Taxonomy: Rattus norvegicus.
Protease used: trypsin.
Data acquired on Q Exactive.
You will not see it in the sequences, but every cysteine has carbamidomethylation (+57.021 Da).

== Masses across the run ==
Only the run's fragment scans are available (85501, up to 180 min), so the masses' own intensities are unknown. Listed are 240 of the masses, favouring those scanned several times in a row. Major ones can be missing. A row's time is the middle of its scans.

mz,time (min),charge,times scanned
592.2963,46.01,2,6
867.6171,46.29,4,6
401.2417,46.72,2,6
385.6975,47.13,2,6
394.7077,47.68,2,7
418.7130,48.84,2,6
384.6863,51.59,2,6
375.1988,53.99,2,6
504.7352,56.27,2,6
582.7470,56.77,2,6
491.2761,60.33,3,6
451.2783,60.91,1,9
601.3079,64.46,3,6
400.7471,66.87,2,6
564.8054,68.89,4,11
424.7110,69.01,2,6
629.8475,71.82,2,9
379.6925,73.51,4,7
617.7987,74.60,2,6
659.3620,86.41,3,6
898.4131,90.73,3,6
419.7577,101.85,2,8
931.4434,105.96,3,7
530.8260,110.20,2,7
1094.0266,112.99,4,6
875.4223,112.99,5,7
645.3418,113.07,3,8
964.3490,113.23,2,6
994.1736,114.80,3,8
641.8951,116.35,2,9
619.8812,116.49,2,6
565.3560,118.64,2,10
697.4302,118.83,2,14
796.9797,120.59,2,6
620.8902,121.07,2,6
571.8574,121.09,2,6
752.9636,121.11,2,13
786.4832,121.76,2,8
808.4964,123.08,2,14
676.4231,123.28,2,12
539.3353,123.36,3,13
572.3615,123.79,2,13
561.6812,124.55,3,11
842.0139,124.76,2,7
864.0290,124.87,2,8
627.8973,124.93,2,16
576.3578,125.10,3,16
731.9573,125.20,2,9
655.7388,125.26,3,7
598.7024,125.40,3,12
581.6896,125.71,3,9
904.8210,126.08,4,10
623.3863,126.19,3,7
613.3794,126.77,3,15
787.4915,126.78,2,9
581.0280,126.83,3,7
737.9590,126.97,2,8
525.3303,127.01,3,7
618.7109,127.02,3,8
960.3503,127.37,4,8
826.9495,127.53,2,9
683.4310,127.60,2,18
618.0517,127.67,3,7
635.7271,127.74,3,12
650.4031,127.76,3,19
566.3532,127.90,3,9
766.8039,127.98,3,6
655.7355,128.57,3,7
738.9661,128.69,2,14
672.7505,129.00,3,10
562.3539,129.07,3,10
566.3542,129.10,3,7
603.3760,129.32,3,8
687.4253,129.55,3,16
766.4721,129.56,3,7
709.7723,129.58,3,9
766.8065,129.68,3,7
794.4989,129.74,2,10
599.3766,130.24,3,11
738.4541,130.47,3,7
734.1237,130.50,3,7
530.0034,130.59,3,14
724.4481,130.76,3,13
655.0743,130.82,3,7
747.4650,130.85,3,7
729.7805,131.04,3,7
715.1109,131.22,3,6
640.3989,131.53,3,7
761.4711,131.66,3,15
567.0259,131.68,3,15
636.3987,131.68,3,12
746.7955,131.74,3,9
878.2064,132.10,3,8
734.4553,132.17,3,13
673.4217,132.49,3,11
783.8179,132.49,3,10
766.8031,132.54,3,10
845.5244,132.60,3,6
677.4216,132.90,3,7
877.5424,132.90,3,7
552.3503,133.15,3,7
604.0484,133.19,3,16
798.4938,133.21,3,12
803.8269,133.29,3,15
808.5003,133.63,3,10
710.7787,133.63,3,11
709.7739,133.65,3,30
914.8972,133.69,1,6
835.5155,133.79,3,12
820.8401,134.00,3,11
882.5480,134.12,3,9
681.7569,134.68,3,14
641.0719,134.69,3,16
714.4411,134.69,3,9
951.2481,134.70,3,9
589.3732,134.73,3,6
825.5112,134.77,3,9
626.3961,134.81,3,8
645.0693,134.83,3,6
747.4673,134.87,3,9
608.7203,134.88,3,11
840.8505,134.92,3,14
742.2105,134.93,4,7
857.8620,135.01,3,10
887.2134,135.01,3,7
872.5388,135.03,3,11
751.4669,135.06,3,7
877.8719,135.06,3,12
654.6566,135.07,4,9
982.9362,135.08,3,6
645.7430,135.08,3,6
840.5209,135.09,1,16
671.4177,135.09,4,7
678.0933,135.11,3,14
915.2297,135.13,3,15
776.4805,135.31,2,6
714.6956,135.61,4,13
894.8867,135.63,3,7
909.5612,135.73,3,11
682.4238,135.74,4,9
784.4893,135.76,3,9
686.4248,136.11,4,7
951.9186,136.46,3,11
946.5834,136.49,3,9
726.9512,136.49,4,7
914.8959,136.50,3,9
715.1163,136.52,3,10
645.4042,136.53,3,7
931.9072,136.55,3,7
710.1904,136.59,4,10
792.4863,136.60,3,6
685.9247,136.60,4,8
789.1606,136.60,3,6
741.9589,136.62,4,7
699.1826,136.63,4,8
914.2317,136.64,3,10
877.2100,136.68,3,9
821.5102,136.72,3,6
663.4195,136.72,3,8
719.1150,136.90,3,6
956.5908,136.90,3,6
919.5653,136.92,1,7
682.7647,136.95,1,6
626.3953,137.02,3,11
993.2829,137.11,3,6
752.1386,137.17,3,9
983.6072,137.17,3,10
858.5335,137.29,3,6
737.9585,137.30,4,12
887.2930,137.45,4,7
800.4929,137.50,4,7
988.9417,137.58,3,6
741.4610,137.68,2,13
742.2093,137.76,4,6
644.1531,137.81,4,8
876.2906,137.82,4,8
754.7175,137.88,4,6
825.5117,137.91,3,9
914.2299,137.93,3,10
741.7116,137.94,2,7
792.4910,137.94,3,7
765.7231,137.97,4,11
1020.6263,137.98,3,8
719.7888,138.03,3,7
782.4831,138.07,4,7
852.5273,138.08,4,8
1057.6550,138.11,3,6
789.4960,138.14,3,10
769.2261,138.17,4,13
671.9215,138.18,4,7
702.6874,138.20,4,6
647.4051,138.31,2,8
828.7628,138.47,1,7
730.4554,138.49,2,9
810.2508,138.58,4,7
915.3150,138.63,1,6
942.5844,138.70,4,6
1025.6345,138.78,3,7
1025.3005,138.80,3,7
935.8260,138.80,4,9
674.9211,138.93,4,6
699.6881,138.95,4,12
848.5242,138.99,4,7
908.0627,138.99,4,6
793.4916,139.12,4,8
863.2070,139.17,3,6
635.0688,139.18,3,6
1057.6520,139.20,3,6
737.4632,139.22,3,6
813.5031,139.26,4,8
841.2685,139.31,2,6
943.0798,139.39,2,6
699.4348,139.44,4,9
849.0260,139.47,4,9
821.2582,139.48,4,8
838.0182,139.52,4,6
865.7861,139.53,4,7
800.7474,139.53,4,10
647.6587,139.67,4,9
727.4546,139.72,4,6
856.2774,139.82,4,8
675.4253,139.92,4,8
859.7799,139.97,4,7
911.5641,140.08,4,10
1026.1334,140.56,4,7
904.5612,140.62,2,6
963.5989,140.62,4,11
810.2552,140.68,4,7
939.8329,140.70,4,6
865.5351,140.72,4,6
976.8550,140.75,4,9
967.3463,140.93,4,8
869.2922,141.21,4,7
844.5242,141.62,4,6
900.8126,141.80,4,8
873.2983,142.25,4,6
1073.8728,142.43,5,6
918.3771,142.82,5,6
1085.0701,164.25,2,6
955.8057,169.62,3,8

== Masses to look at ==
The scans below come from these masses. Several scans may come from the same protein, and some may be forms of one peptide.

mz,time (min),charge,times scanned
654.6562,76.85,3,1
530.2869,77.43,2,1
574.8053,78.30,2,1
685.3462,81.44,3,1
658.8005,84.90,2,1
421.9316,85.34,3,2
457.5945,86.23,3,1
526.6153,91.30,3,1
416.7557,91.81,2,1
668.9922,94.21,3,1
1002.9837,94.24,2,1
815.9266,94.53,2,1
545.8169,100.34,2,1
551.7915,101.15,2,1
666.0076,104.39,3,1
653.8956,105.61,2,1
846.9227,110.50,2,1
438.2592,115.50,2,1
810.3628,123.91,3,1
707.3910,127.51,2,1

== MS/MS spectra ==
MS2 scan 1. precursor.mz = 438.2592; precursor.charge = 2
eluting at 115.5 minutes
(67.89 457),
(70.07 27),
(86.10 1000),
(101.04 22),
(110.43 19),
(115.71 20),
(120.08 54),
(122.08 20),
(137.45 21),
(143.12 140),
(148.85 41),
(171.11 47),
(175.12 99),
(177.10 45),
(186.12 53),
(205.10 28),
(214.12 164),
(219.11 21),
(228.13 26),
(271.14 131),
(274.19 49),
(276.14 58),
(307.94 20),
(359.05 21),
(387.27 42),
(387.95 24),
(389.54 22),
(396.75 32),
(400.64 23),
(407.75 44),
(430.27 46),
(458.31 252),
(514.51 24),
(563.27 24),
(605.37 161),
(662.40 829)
Interpreted peaks: y1 175.12, y2 274.19, y3 387.27, y4 458.31, y5 605.37, y6 662.40, b1 101.04, b2 214.12, b3 271.14, a2 186.12, int. IG-CO 143.12, int. IG 171.11, int. GF-CO 177.10, int. GF 205.10, int. FA 219.11, int. GFA 276.14, imm(L/I) 86.10, imm(F) 120.08
Proposed peptides:
1) [Carbamyl]-GIGFAIVR (fairly confident)

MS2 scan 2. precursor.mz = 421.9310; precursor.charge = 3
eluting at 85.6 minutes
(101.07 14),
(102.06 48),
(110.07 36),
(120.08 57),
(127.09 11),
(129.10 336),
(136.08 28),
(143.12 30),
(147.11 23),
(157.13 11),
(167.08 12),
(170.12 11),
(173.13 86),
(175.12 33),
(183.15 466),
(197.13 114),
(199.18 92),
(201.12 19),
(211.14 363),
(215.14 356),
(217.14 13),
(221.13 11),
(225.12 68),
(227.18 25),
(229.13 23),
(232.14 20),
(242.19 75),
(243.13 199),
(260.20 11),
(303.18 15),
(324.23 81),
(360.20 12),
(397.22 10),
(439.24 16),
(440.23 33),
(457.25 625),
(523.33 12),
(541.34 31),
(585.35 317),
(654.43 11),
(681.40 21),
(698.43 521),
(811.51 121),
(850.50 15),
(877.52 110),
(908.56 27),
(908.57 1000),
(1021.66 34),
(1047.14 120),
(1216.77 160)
Interpreted peaks: y1 175.12, y2 232.14, y3 360.20, y4 457.25, y4^2 229.13, y5 585.35, y6 698.43, y7 811.51, y8 908.57, y9 1021.66, b2 243.13, y4-H2O 439.24, y4-NH3 440.23, y6-NH3 681.40, b2-H2O 225.12, a1 102.06, a2 215.14, int. LP-CO 183.15, int. LL-CO 199.18, int. LP 211.14, int. LL 227.18, int. IK 242.19, int. LLP 324.23, imm(Q) 101.07
Proposed peptides:
1) ELLPIIKPQGR (confident)

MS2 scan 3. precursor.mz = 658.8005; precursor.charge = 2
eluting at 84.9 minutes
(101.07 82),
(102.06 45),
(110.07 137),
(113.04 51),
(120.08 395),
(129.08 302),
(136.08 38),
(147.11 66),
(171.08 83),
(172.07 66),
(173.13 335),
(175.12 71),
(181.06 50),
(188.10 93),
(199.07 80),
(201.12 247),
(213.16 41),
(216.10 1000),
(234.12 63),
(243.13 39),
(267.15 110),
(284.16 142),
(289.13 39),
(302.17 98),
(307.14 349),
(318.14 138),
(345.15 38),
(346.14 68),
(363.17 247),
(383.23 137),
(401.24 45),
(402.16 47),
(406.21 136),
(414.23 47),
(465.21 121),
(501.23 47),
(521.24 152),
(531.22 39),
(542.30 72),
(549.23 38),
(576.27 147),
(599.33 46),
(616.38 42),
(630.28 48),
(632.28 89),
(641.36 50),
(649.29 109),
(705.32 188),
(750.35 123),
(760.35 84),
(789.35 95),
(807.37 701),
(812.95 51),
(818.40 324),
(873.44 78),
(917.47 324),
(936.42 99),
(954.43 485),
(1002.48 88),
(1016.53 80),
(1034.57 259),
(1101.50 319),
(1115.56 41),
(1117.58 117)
Interpreted peaks: y1 147.11, y2 307.14, y3 406.21, y4 521.24, y5 649.29, y6 750.35, y7 807.37, y8 954.43, y9 1101.50, b2 216.10, b3 363.17, y2-H2O 289.13, y8-H2O 936.42, b2-NH3 199.07, b3-NH3 346.14, a2 188.10, int. GTQD 402.16, imm(Q) 101.07, imm(F) 120.08
Proposed peptides:
1) TNFFGTQDVCK (confident)
Apparently also in the isolation window: SITVVLEGENTR [z=2] - y1 175.12, b2 201.12, b3 302.17, b4 401.24, y5 576.27, y6 705.32, y7 818.40, y8 917.47, y9 1016.53, y10 1117.58

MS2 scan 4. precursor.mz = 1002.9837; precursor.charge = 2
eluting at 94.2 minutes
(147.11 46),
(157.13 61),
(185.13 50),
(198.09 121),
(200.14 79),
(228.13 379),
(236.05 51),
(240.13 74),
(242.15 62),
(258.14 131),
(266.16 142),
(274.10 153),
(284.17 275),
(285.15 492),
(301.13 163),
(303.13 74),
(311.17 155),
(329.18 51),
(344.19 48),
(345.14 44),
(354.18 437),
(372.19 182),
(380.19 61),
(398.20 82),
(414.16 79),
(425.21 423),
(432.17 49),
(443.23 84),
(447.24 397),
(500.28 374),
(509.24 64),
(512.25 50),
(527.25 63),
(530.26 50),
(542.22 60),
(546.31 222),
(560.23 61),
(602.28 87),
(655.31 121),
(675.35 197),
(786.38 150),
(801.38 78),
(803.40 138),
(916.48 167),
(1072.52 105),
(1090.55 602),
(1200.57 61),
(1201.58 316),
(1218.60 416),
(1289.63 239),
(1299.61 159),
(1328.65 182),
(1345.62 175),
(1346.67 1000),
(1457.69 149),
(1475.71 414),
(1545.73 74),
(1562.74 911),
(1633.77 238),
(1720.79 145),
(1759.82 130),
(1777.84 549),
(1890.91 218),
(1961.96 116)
Interpreted peaks: y1 147.11, y2 284.17, y3 447.24, y4 546.31, y5 675.35, y6 803.40, y7 916.48, y9 1090.55, y10 1218.60, y11 1289.63, y12 1346.67, y13 1475.71, y14 1562.74, y15 1633.77, y16 1720.79, y17 1777.84, y18 1890.91, b2 228.13, b3 285.15, b4 372.19, b5 443.23, b6 530.26, y2-H2O 266.16, y6-NH3 786.38, y9-H2O 1072.52, y10-NH3 1201.58, y12-H2O 1328.65, y13-H2O 1457.69, y14-NH3 1545.73, y17-H2O 1759.82, b4-H2O 354.18, b5-H2O 425.21, b6-H2O 512.25, a2 200.14, a4 344.19, int. IGS-H2O 240.13, int. LQ 242.15, int. IGS 258.14, int. SEG 274.10, int. YH 301.13, int. QSS 303.13, int. SLQ-H2O 311.17, int. SLQ 329.18, int. ASEG 345.14
Proposed peptides:
1) [Carbamyl]-AIGSASEGAQSSLQEVYHK (fairly confident)

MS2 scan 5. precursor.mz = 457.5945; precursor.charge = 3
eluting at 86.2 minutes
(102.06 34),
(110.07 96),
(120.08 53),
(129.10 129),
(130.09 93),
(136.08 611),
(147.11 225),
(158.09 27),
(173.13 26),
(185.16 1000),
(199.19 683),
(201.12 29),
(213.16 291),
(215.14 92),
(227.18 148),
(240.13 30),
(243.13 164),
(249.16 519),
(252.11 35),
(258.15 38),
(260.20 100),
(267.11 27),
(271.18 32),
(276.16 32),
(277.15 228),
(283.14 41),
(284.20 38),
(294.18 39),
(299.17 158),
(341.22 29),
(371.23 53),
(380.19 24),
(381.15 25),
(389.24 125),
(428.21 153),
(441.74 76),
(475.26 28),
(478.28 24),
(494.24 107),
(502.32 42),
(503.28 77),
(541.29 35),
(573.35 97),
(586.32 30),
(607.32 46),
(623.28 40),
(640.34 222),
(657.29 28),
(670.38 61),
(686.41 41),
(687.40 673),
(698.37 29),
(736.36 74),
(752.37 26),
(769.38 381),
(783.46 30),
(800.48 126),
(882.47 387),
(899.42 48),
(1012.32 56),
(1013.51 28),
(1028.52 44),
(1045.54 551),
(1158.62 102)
Interpreted peaks: y1 147.11, y2 276.16, y3 389.24, y4 503.28, y5 640.34, y6 769.38, y7 882.47, y7^2 441.74, y8 1045.54, y9 1158.62, b2 213.16, y1-H2O 129.10, y1-NH3 130.09, y2-H2O 258.15, y3-H2O 371.23, y8-NH3 1028.52, a2 185.16, int. LE-CO 215.14, int. LE 243.13, int. IY-CO 249.16, int. HN 252.11, int. EH 267.11, int. IY 277.15, int. LEH 380.19, int. EHN 381.15, int. LEHN 494.24, imm(E) 102.06, imm(H) 110.07, imm(Y) 136.08
Proposed peptides:
1) LVIYLEHNLEK (confident)

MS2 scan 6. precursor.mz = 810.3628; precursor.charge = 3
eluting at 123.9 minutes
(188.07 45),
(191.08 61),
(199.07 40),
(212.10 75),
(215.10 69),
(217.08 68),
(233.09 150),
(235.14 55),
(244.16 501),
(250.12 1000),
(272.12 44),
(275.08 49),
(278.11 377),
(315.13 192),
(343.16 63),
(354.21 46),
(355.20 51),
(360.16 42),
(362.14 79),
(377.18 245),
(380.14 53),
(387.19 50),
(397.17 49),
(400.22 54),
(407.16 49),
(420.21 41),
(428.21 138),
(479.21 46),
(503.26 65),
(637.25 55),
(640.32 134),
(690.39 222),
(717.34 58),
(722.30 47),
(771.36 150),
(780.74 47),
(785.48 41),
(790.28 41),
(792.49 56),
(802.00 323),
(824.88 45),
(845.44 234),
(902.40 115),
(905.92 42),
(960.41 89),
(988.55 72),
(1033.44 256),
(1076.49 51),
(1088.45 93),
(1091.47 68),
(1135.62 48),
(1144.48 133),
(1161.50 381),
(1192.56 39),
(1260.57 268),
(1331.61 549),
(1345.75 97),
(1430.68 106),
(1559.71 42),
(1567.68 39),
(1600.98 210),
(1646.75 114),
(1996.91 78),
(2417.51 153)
Interpreted peaks: y2 244.16, y4 503.26, y5 640.32, y6 771.36, y7 902.40, y8 1033.44, y9 1161.50, y10 1260.57, y11 1331.61, y12 1430.68, y13 1559.71, y14 1646.75, y18^2 1076.49, b2 278.11, b3 377.18, y3-H2O 354.21, y3-NH3 355.20, y9-NH3 1144.48, b3-NH3 360.16, a2 250.12, int. SE-H2O 199.07, int. VD 215.10, int. SE 217.08, int. VDQ 343.16, int. YSE-H2O 362.14, int. YSE 380.14, int. SEVA 387.19, int. DQY 407.16, int. YSEV 479.21
Proposed peptides:
1) NYVDQYSEVAVQMMMHMQPK (confident)

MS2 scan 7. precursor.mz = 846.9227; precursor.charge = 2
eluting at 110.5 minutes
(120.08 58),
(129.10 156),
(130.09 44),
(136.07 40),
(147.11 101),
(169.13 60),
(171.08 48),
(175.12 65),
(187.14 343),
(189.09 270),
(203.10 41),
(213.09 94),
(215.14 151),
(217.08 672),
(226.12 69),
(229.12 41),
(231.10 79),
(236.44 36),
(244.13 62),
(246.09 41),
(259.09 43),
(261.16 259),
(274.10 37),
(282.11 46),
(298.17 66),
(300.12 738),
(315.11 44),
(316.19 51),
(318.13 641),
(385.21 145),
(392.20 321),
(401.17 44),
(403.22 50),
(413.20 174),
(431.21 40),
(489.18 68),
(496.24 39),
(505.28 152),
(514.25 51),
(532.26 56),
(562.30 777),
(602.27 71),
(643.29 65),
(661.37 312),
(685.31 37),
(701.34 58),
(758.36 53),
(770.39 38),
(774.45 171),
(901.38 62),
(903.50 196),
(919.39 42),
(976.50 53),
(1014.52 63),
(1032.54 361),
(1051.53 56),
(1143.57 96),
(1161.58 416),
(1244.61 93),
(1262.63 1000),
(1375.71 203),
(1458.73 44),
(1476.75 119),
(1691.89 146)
Interpreted peaks: y1 147.11, y2 261.16, y3 392.20, y4 505.28, y5 562.30, y6 661.37, y7 774.45, y8 903.50, y9 1032.54, y10 1161.58, y11 1262.63, y12 1375.71, y13 1476.75, b2 217.08, b3 318.13, b4 431.21, b5 532.26, b8 919.39, y1-H2O 129.10, y1-NH3 130.09, y2-NH3 244.13, y10-H2O 1143.57, y11-H2O 1244.61, b3-H2O 300.12, b4-H2O 413.20, b5-H2O 514.25, b6-H2O 643.29, b8-H2O 901.38, a2 189.09, a4 403.22, int. TI-CO 187.14, int. ET-CO 203.10, int. ET-H2O 213.09, int. TI 215.14, int. ET 231.10, int. MN 246.09, int. EE 259.09, int. TIT-H2O 298.17, int. TIT 316.19, int. TEEE 489.18
Proposed peptides:
1) SETITEEELVGLMNK (confident)

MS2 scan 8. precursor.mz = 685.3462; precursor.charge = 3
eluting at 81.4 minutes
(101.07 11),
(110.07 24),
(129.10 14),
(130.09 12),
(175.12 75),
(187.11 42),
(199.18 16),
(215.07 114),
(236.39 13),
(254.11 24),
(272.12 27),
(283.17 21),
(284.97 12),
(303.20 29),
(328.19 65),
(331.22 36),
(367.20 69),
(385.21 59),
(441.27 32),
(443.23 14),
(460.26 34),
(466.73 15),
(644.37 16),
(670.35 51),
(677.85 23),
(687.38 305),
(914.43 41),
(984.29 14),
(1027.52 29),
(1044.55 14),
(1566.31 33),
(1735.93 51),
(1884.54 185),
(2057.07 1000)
Interpreted peaks: -
Proposed peptides: none found

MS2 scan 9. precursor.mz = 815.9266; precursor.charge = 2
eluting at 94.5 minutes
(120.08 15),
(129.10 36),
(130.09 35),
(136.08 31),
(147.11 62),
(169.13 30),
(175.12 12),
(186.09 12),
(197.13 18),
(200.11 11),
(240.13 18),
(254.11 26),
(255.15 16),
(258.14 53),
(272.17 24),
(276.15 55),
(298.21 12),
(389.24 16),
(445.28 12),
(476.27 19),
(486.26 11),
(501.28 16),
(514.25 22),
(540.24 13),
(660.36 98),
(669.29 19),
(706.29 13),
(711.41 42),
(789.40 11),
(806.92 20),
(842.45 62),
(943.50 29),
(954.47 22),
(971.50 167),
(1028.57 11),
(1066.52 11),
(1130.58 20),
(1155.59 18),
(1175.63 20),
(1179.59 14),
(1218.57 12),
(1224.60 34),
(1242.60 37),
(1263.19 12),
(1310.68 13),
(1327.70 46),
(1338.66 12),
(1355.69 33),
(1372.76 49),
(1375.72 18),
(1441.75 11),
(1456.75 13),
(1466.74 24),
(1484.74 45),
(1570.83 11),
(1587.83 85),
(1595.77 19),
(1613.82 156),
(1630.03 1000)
Interpreted peaks: y1 147.11, y2 276.15, y3 389.24, y4 476.27, y6 660.36, y7 789.40, y10 1130.58, b1 200.11, b4 501.28, b6 711.41, b7 842.45, b8 971.50, b8^2 486.26, b10 1155.59, b11 1242.60, b12 1355.69, b13 1484.74, y1-H2O 129.10, y1-NH3 130.09, y2-H2O 258.14, b8-NH3 954.47, b11-H2O 1224.60, b12-NH3 1338.66, b13-H2O 1466.74, a8 943.50, a12 1327.70, a13 1456.75, prec-H2O^2 806.92, int. PSSIE 514.25
Proposed peptides:
1) [Carbamyl]-RITSPLMEPSSIEK (leaning)

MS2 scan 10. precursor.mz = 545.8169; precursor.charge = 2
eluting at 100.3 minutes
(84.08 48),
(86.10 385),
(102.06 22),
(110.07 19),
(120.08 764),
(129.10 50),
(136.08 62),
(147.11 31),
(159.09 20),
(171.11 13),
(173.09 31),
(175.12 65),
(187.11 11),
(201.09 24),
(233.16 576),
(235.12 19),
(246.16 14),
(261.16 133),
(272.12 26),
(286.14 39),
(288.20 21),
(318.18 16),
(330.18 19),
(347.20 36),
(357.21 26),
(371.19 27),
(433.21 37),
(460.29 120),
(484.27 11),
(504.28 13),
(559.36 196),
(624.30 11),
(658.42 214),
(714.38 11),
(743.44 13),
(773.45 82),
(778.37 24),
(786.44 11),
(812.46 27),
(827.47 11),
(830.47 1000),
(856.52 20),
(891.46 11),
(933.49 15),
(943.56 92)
Interpreted peaks: y1 175.12, y2 246.16, y3 347.20, y4 460.29, y5 559.36, y6 658.42, y7 773.45, y8 830.47, y9 943.56, b2 261.16, b3 318.18, b4 433.21, y3-NH3 330.18, y8-H2O 812.46, b8-H2O 827.47, a2 233.16, int. LG 171.11, int. TA 173.09, int. GDV 272.12, int. LGD 286.14, int. GDVV 371.19, imm(L/I) 86.10, imm(F) 120.08
Proposed peptides:
1) FLGDVVLTAR (confident)

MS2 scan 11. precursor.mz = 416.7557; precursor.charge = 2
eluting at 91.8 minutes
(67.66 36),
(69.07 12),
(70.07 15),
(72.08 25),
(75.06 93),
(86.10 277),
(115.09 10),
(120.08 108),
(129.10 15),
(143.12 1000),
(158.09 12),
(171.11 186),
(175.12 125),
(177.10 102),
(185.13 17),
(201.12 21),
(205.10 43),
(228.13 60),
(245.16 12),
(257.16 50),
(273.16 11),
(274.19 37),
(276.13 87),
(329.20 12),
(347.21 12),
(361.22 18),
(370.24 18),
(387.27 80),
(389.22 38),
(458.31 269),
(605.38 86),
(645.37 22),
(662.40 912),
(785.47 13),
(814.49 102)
Compared with scan 1, the neutral mass is about 43.01 Da lighter. The peaks in common include that scan's y1, y2, y3, y4, y5 and y6. Moved by the same mass: scan 1's b2 to 171.11, b3 to 228.13.
Interpreted peaks: y1 175.12, y2 274.19, y3 387.27, y4 458.31, y5 605.38, y6 662.40, b2 171.11, b3 228.13, y1-NH3 158.09, y2-NH3 257.16, y3-NH3 370.24, y6-NH3 645.37, a2 143.12, int. GF-CO 177.10, int. AI 185.13, int. GF 205.10, int. GFA 276.13, int. IGFA 389.22, imm(V) 72.08, imm(L/I) 86.10, imm(F) 120.08
Proposed peptides:
1) GIGFAIVR (confident)

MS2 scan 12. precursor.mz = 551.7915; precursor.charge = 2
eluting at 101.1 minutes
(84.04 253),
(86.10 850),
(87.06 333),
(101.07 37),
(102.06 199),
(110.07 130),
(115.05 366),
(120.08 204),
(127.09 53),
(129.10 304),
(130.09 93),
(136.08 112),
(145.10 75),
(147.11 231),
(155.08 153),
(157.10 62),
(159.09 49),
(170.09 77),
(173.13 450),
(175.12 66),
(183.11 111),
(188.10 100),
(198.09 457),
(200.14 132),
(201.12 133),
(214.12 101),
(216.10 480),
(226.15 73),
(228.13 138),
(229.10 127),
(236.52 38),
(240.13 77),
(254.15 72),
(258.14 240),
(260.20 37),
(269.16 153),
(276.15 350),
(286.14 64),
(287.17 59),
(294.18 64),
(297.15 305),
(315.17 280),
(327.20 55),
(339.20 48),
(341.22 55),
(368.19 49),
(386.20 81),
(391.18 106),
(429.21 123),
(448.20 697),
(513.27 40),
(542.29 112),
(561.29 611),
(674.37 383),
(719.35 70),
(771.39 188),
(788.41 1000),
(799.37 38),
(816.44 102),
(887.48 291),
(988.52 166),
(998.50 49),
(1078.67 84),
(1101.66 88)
Interpreted peaks: y1 147.11, y2 276.15, y3 391.18, y4 448.20, y5 561.29, y6 674.37, y7 788.41, y8 887.48, b1 115.05, b2 216.10, b3 315.17, b4 429.21, b5 542.29, y1-H2O 129.10, y1-NH3 130.09, y2-H2O 258.14, y7-NH3 771.39, b2-H2O 198.09, b3-H2O 297.15, a1 87.06, a2 188.10, a3 287.17, int. TV-CO 173.13, int. TV-H2O 183.11, int. NL-CO 200.14, int. TV 201.12, int. VN 214.12, int. NL 228.13, int. LGD 286.14, int. VNL 327.20, int. NLL 341.22, imm(E-H2O) 84.04, imm(L/I) 86.10, imm(E) 102.06
Proposed peptides:
1) [Carbamyl]-ATVNLLGDEK (fairly confident)

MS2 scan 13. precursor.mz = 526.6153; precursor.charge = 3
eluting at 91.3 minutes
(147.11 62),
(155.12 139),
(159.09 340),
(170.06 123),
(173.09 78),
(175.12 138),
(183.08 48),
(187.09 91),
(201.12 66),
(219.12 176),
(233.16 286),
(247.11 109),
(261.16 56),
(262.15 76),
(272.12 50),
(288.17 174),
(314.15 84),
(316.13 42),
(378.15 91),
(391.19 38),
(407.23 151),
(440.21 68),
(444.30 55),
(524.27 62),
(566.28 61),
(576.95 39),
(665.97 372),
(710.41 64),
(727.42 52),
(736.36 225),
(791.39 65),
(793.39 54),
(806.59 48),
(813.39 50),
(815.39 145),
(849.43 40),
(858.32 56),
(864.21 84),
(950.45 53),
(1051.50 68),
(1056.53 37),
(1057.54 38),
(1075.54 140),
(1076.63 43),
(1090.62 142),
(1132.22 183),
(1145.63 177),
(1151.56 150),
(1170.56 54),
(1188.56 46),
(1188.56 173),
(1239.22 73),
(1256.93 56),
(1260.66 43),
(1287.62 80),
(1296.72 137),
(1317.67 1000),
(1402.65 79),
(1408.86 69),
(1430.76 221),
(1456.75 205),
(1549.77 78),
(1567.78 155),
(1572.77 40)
Relative to scan 10, the neutral mass is about 487.20 Da heavier. The peaks in common include scan 10's b2 and y1. Shifted by that mass: that scan's y6 to 1145.63 (y10 here), y7 to 1260.66 (y11 here), y8 to 1317.67 (y12 here), y9 to 1430.76 (y13 here).
Interpreted peaks: y1 175.12, y2 262.15, y3 391.19, y10 1145.63, y11 1260.66, y12 1317.67, y13 1430.76, b2 261.16, a2 233.16, int. GDV 272.12
Proposed peptides:
1) FLGDVVLTARDESR (confident)
Apparently also in the isolation window: M[Oxidation]VMPGGIDVHTHFQMPYK [z=4] - y1 147.11, b2 247.11, b3 378.15, y3 407.23, y6 813.39, y7 950.45, y8 1051.50, y9 1188.56, y11 1402.65, y13 1572.77

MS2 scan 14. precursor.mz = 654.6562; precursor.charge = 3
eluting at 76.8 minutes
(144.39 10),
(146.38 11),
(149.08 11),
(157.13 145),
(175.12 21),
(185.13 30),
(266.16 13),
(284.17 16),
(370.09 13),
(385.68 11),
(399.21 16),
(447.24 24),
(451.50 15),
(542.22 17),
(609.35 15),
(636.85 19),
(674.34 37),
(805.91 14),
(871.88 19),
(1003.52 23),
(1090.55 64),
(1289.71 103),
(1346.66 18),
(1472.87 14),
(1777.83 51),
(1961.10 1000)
Compared with scan 4, this peptide measures about 43.01 Da lighter. Recurring here: scan 4's y2, y3, y9, y12 and y17. Shifted by that mass: scan 4's b2 to 185.13.
Interpreted peaks: y2 284.17, y3 447.24, y8 1003.52, y9 1090.55, y12 1346.66, y17 1777.83, b2 185.13, y2-H2O 266.16, a2 157.13
Proposed peptides:
1) AIGSASEGAQSSLQEVYHK (fairly confident)

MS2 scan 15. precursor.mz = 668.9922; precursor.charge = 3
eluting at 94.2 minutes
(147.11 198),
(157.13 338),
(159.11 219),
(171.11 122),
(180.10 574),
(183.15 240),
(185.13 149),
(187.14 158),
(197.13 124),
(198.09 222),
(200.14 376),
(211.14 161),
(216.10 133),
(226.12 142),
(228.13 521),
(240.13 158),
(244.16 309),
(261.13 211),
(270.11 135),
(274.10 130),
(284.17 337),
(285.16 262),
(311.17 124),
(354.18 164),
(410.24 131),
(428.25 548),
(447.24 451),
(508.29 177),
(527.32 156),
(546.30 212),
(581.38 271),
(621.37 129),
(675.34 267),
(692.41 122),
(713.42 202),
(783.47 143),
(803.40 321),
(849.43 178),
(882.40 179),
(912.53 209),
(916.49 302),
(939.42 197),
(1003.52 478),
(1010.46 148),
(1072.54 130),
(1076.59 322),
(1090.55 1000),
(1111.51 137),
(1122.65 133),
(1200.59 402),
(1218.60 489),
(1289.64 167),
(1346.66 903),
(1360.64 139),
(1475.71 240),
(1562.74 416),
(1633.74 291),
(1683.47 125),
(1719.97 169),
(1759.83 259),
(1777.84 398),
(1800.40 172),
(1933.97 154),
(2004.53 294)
Same neutral mass as scan 4, at another charge and at about the same time. Shared peaks include that scan's y7, y9, y10, y11, y12, y13, y14 and y17.
Interpreted peaks: y1 147.11, y2 284.17, y3 447.24, y4 546.30, y5 675.34, y6 803.40, y7 916.49, y8 1003.52, y9 1090.55, y10 1218.60, y11 1289.64, y12 1346.66, y13 1475.71, y14 1562.74, y17 1777.84, b2 228.13, b3 285.16, y9-H2O 1072.54, y10-H2O 1200.59, y17-H2O 1759.83, b4-H2O 354.18, a2 200.14, int. IG 171.11, int. QS-H2O 198.09, int. QS 216.10, int. SEG 274.10
Proposed peptides:
1) [Carbamyl]-AIGSASEGAQSSLQEVYHK (leaning)

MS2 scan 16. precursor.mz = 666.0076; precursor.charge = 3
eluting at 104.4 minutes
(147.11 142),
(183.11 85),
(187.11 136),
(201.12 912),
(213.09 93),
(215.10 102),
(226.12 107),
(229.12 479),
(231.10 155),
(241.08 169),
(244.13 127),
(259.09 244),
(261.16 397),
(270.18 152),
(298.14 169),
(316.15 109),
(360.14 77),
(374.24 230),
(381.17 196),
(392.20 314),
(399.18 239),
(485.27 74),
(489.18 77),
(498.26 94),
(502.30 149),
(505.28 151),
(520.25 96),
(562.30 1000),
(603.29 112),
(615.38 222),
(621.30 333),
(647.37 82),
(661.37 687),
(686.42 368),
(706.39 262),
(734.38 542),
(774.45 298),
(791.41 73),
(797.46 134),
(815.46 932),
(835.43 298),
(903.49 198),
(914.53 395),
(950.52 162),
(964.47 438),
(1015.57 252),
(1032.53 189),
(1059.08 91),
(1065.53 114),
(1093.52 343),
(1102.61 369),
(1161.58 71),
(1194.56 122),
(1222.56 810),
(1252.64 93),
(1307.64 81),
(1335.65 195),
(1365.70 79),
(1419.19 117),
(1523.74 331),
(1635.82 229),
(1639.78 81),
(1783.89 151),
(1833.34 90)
Against scan 7, this peptide measures about 303.17 Da heavier. Recurring here: scan 7's y3, y4, y5, y6, y7, y8, y9 and y10. Moved by the same mass: that scan's b2 to 520.25 (b4 here), b3 to 621.30 (b5 here), b4 to 734.38 (b6 here), b5 to 835.43 (b7 here), b8 to 1222.56 (b10 here).
Interpreted peaks: y1 147.11, y2 261.16, y3 392.20, y4 505.28, y5 562.30, y6 661.37, y7 774.45, y8 903.49, y9 1032.53, y10 1161.58, b4 520.25, b5 621.30, b6 734.38, b7 835.43, b8 964.47, b9 1093.52, b10 1222.56, b11 1335.65, y2-NH3 244.13, b5-H2O 603.29, a6 706.39, a9 1065.53, a10 1194.56, a11 1307.64, int. ET-H2O 213.09, int. ET 231.10, int. EE-H2O 241.08, int. EE 259.09, int. LVG 270.18, int. TEE 360.14, int. TEEE 489.18
Proposed peptides:
1) FRSETITEEELVGLMNK (confident)
Apparently also in the isolation window: DLSTVEALQNLK [z=2] - b2 229.12, b3 316.15, y3 374.24, y4 502.30, y5 615.38, y6 686.42, y7 815.46, y8 914.53, y9 1015.57, y10 1102.61

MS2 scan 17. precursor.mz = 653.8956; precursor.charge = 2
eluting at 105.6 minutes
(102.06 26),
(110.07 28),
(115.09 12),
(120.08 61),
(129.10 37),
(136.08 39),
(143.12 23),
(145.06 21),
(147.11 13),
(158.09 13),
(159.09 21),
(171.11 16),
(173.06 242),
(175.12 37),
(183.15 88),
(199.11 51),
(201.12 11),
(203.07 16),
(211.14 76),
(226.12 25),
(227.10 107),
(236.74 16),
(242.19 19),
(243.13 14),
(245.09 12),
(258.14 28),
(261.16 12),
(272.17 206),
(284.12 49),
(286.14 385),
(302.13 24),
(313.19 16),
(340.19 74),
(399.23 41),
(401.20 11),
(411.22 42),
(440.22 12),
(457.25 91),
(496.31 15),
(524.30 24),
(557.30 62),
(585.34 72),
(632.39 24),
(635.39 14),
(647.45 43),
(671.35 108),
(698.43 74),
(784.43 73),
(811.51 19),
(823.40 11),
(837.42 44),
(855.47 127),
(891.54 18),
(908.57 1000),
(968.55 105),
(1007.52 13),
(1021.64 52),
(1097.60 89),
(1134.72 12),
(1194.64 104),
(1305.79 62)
Compared with scan 2, the neutral mass is about 43.01 Da heavier. Recurring here: that scan's y1, y4, y5, y6, y7, y8 and y9. Moved by the same mass: scan 2's b2 to 286.14.
Interpreted peaks: y1 175.12, y4 457.25, y5 585.34, y6 698.43, y7 811.51, y8 908.57, y9 1021.64, y10 1134.72, b1 173.06, b2 286.14, b3 399.23, y1-NH3 158.09, y4-NH3 440.22, y8-NH3 891.54, a1 145.06, a2 258.14, int. LP-CO 183.15, int. LP 211.14, int. PQ 226.12, int. IK 242.19, imm(E) 102.06
Proposed peptides:
1) [Carbamyl]-ELLPIIKPQGR (fairly confident)

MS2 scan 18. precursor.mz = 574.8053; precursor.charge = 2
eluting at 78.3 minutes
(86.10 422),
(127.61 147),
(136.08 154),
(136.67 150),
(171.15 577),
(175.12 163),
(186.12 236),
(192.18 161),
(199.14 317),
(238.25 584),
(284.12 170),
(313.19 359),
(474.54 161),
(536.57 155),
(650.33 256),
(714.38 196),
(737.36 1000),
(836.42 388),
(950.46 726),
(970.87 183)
Interpreted peaks: y1 175.12, y6 650.33, y7 737.36, y8 836.42, y9 950.46, b2 199.14, b3 313.19, a2 171.15, imm(L/I) 86.10
Proposed peptides:
1) VVNVSSGMSLR (fairly confident)

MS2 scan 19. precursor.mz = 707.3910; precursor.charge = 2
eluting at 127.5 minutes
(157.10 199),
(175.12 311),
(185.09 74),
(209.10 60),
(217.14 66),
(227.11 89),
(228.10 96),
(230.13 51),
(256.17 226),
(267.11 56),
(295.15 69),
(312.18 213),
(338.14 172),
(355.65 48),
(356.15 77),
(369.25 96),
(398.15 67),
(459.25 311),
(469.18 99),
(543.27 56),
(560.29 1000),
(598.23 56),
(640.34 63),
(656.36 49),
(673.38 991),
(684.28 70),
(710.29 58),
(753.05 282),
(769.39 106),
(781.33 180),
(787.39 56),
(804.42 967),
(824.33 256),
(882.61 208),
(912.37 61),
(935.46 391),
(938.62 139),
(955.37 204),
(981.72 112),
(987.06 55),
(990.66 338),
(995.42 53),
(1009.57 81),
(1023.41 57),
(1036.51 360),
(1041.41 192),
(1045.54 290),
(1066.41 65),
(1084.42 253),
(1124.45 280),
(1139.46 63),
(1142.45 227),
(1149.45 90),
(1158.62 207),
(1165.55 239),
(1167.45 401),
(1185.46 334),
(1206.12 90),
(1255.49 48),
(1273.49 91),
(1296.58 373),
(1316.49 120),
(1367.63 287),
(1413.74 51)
Interpreted peaks: y5 640.34, y6 769.39, y8 1045.54, y9 1158.62, b1 157.10, b2 256.17, b3 369.25
Proposed peptides:
1) [Carbamyl]-LVIYLEHNLEK (doubtful)

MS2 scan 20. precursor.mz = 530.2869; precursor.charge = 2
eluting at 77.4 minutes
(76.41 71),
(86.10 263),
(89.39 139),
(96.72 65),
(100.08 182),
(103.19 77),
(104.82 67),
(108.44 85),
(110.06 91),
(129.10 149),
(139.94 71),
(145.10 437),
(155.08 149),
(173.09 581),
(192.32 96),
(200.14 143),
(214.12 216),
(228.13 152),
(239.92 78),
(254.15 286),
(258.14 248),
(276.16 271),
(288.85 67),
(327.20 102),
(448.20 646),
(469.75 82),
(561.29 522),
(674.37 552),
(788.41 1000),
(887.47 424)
Compared with scan 12, this peptide measures about 43.01 Da lighter. Recurring here: that scan's y2, y4, y5, y6, y7 and y8. Shifted by that mass: scan 12's b2 to 173.09.
Interpreted peaks: y2 276.16, y4 448.20, y5 561.29, y6 674.37, y7 788.41, y8 887.47, b2 173.09, y1-H2O 129.10, y2-H2O 258.14, b2-H2O 155.08, b3-H2O 254.15, a2 145.10, int. NL-CO 200.14, int. VN 214.12, int. NL 228.13, int. VNL 327.20, imm(L/I) 86.10
Proposed peptides:
1) ATVNLLGDEK (confident)

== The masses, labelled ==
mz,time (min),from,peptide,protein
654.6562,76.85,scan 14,AIGSASEGAQSSLQEVYHK,Psma5
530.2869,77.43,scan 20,ATVNLLGDEK,Reep5
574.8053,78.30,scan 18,VVNVSSGMSLR,a variant or close relative of Cbr1
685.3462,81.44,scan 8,not assigned,-
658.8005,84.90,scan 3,TNFFGTQDVCK,Cbr1
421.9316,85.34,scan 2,ELLPIIKPQGR,Cbr1
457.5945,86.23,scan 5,LVIYLEHNLEK,Psap
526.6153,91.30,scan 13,FLGDVVLTARDESR,Cbr1
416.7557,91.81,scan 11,GIGFAIVR,Cbr1
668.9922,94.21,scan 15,[Carbamyl]-AIGSASEGAQSSLQEVYHK (uncertain),"Psma5, if the peptide is right"
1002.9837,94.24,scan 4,[Carbamyl]-AIGSASEGAQSSLQEVYHK,Psma5
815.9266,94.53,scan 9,[Carbamyl]-RITSPLMEPSSIEK (uncertain),"Psma5, if the peptide is right"
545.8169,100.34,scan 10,FLGDVVLTAR,Cbr1
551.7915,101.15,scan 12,[Carbamyl]-ATVNLLGDEK,Reep5
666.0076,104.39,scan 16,FRSETITEEELVGLMNK,Cbr1
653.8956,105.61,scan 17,[Carbamyl]-ELLPIIKPQGR,Cbr1
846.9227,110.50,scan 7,SETITEEELVGLMNK,Cbr1
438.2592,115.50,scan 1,[Carbamyl]-GIGFAIVR,Cbr1
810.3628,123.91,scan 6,NYVDQYSEVAVQMMMHMQPK,Psap
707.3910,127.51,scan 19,[Carbamyl]-LVIYLEHNLEK (only a guess),"Psap, if the peptide is right"

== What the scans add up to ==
- Scans 1, 2, 3, 7, 10, 11, 13, 16, 17 and 18: 8 peptides of Carbonyl reductase [NADPH] 1 (Cbr1, P47727) or of its close relatives.
- Scans 5 and 6: 2 peptides of Prosaposin (Psap, P10960). These scans cover residues 242-261 and 445-455 of its 554 residues. Scan 19 may belong here too.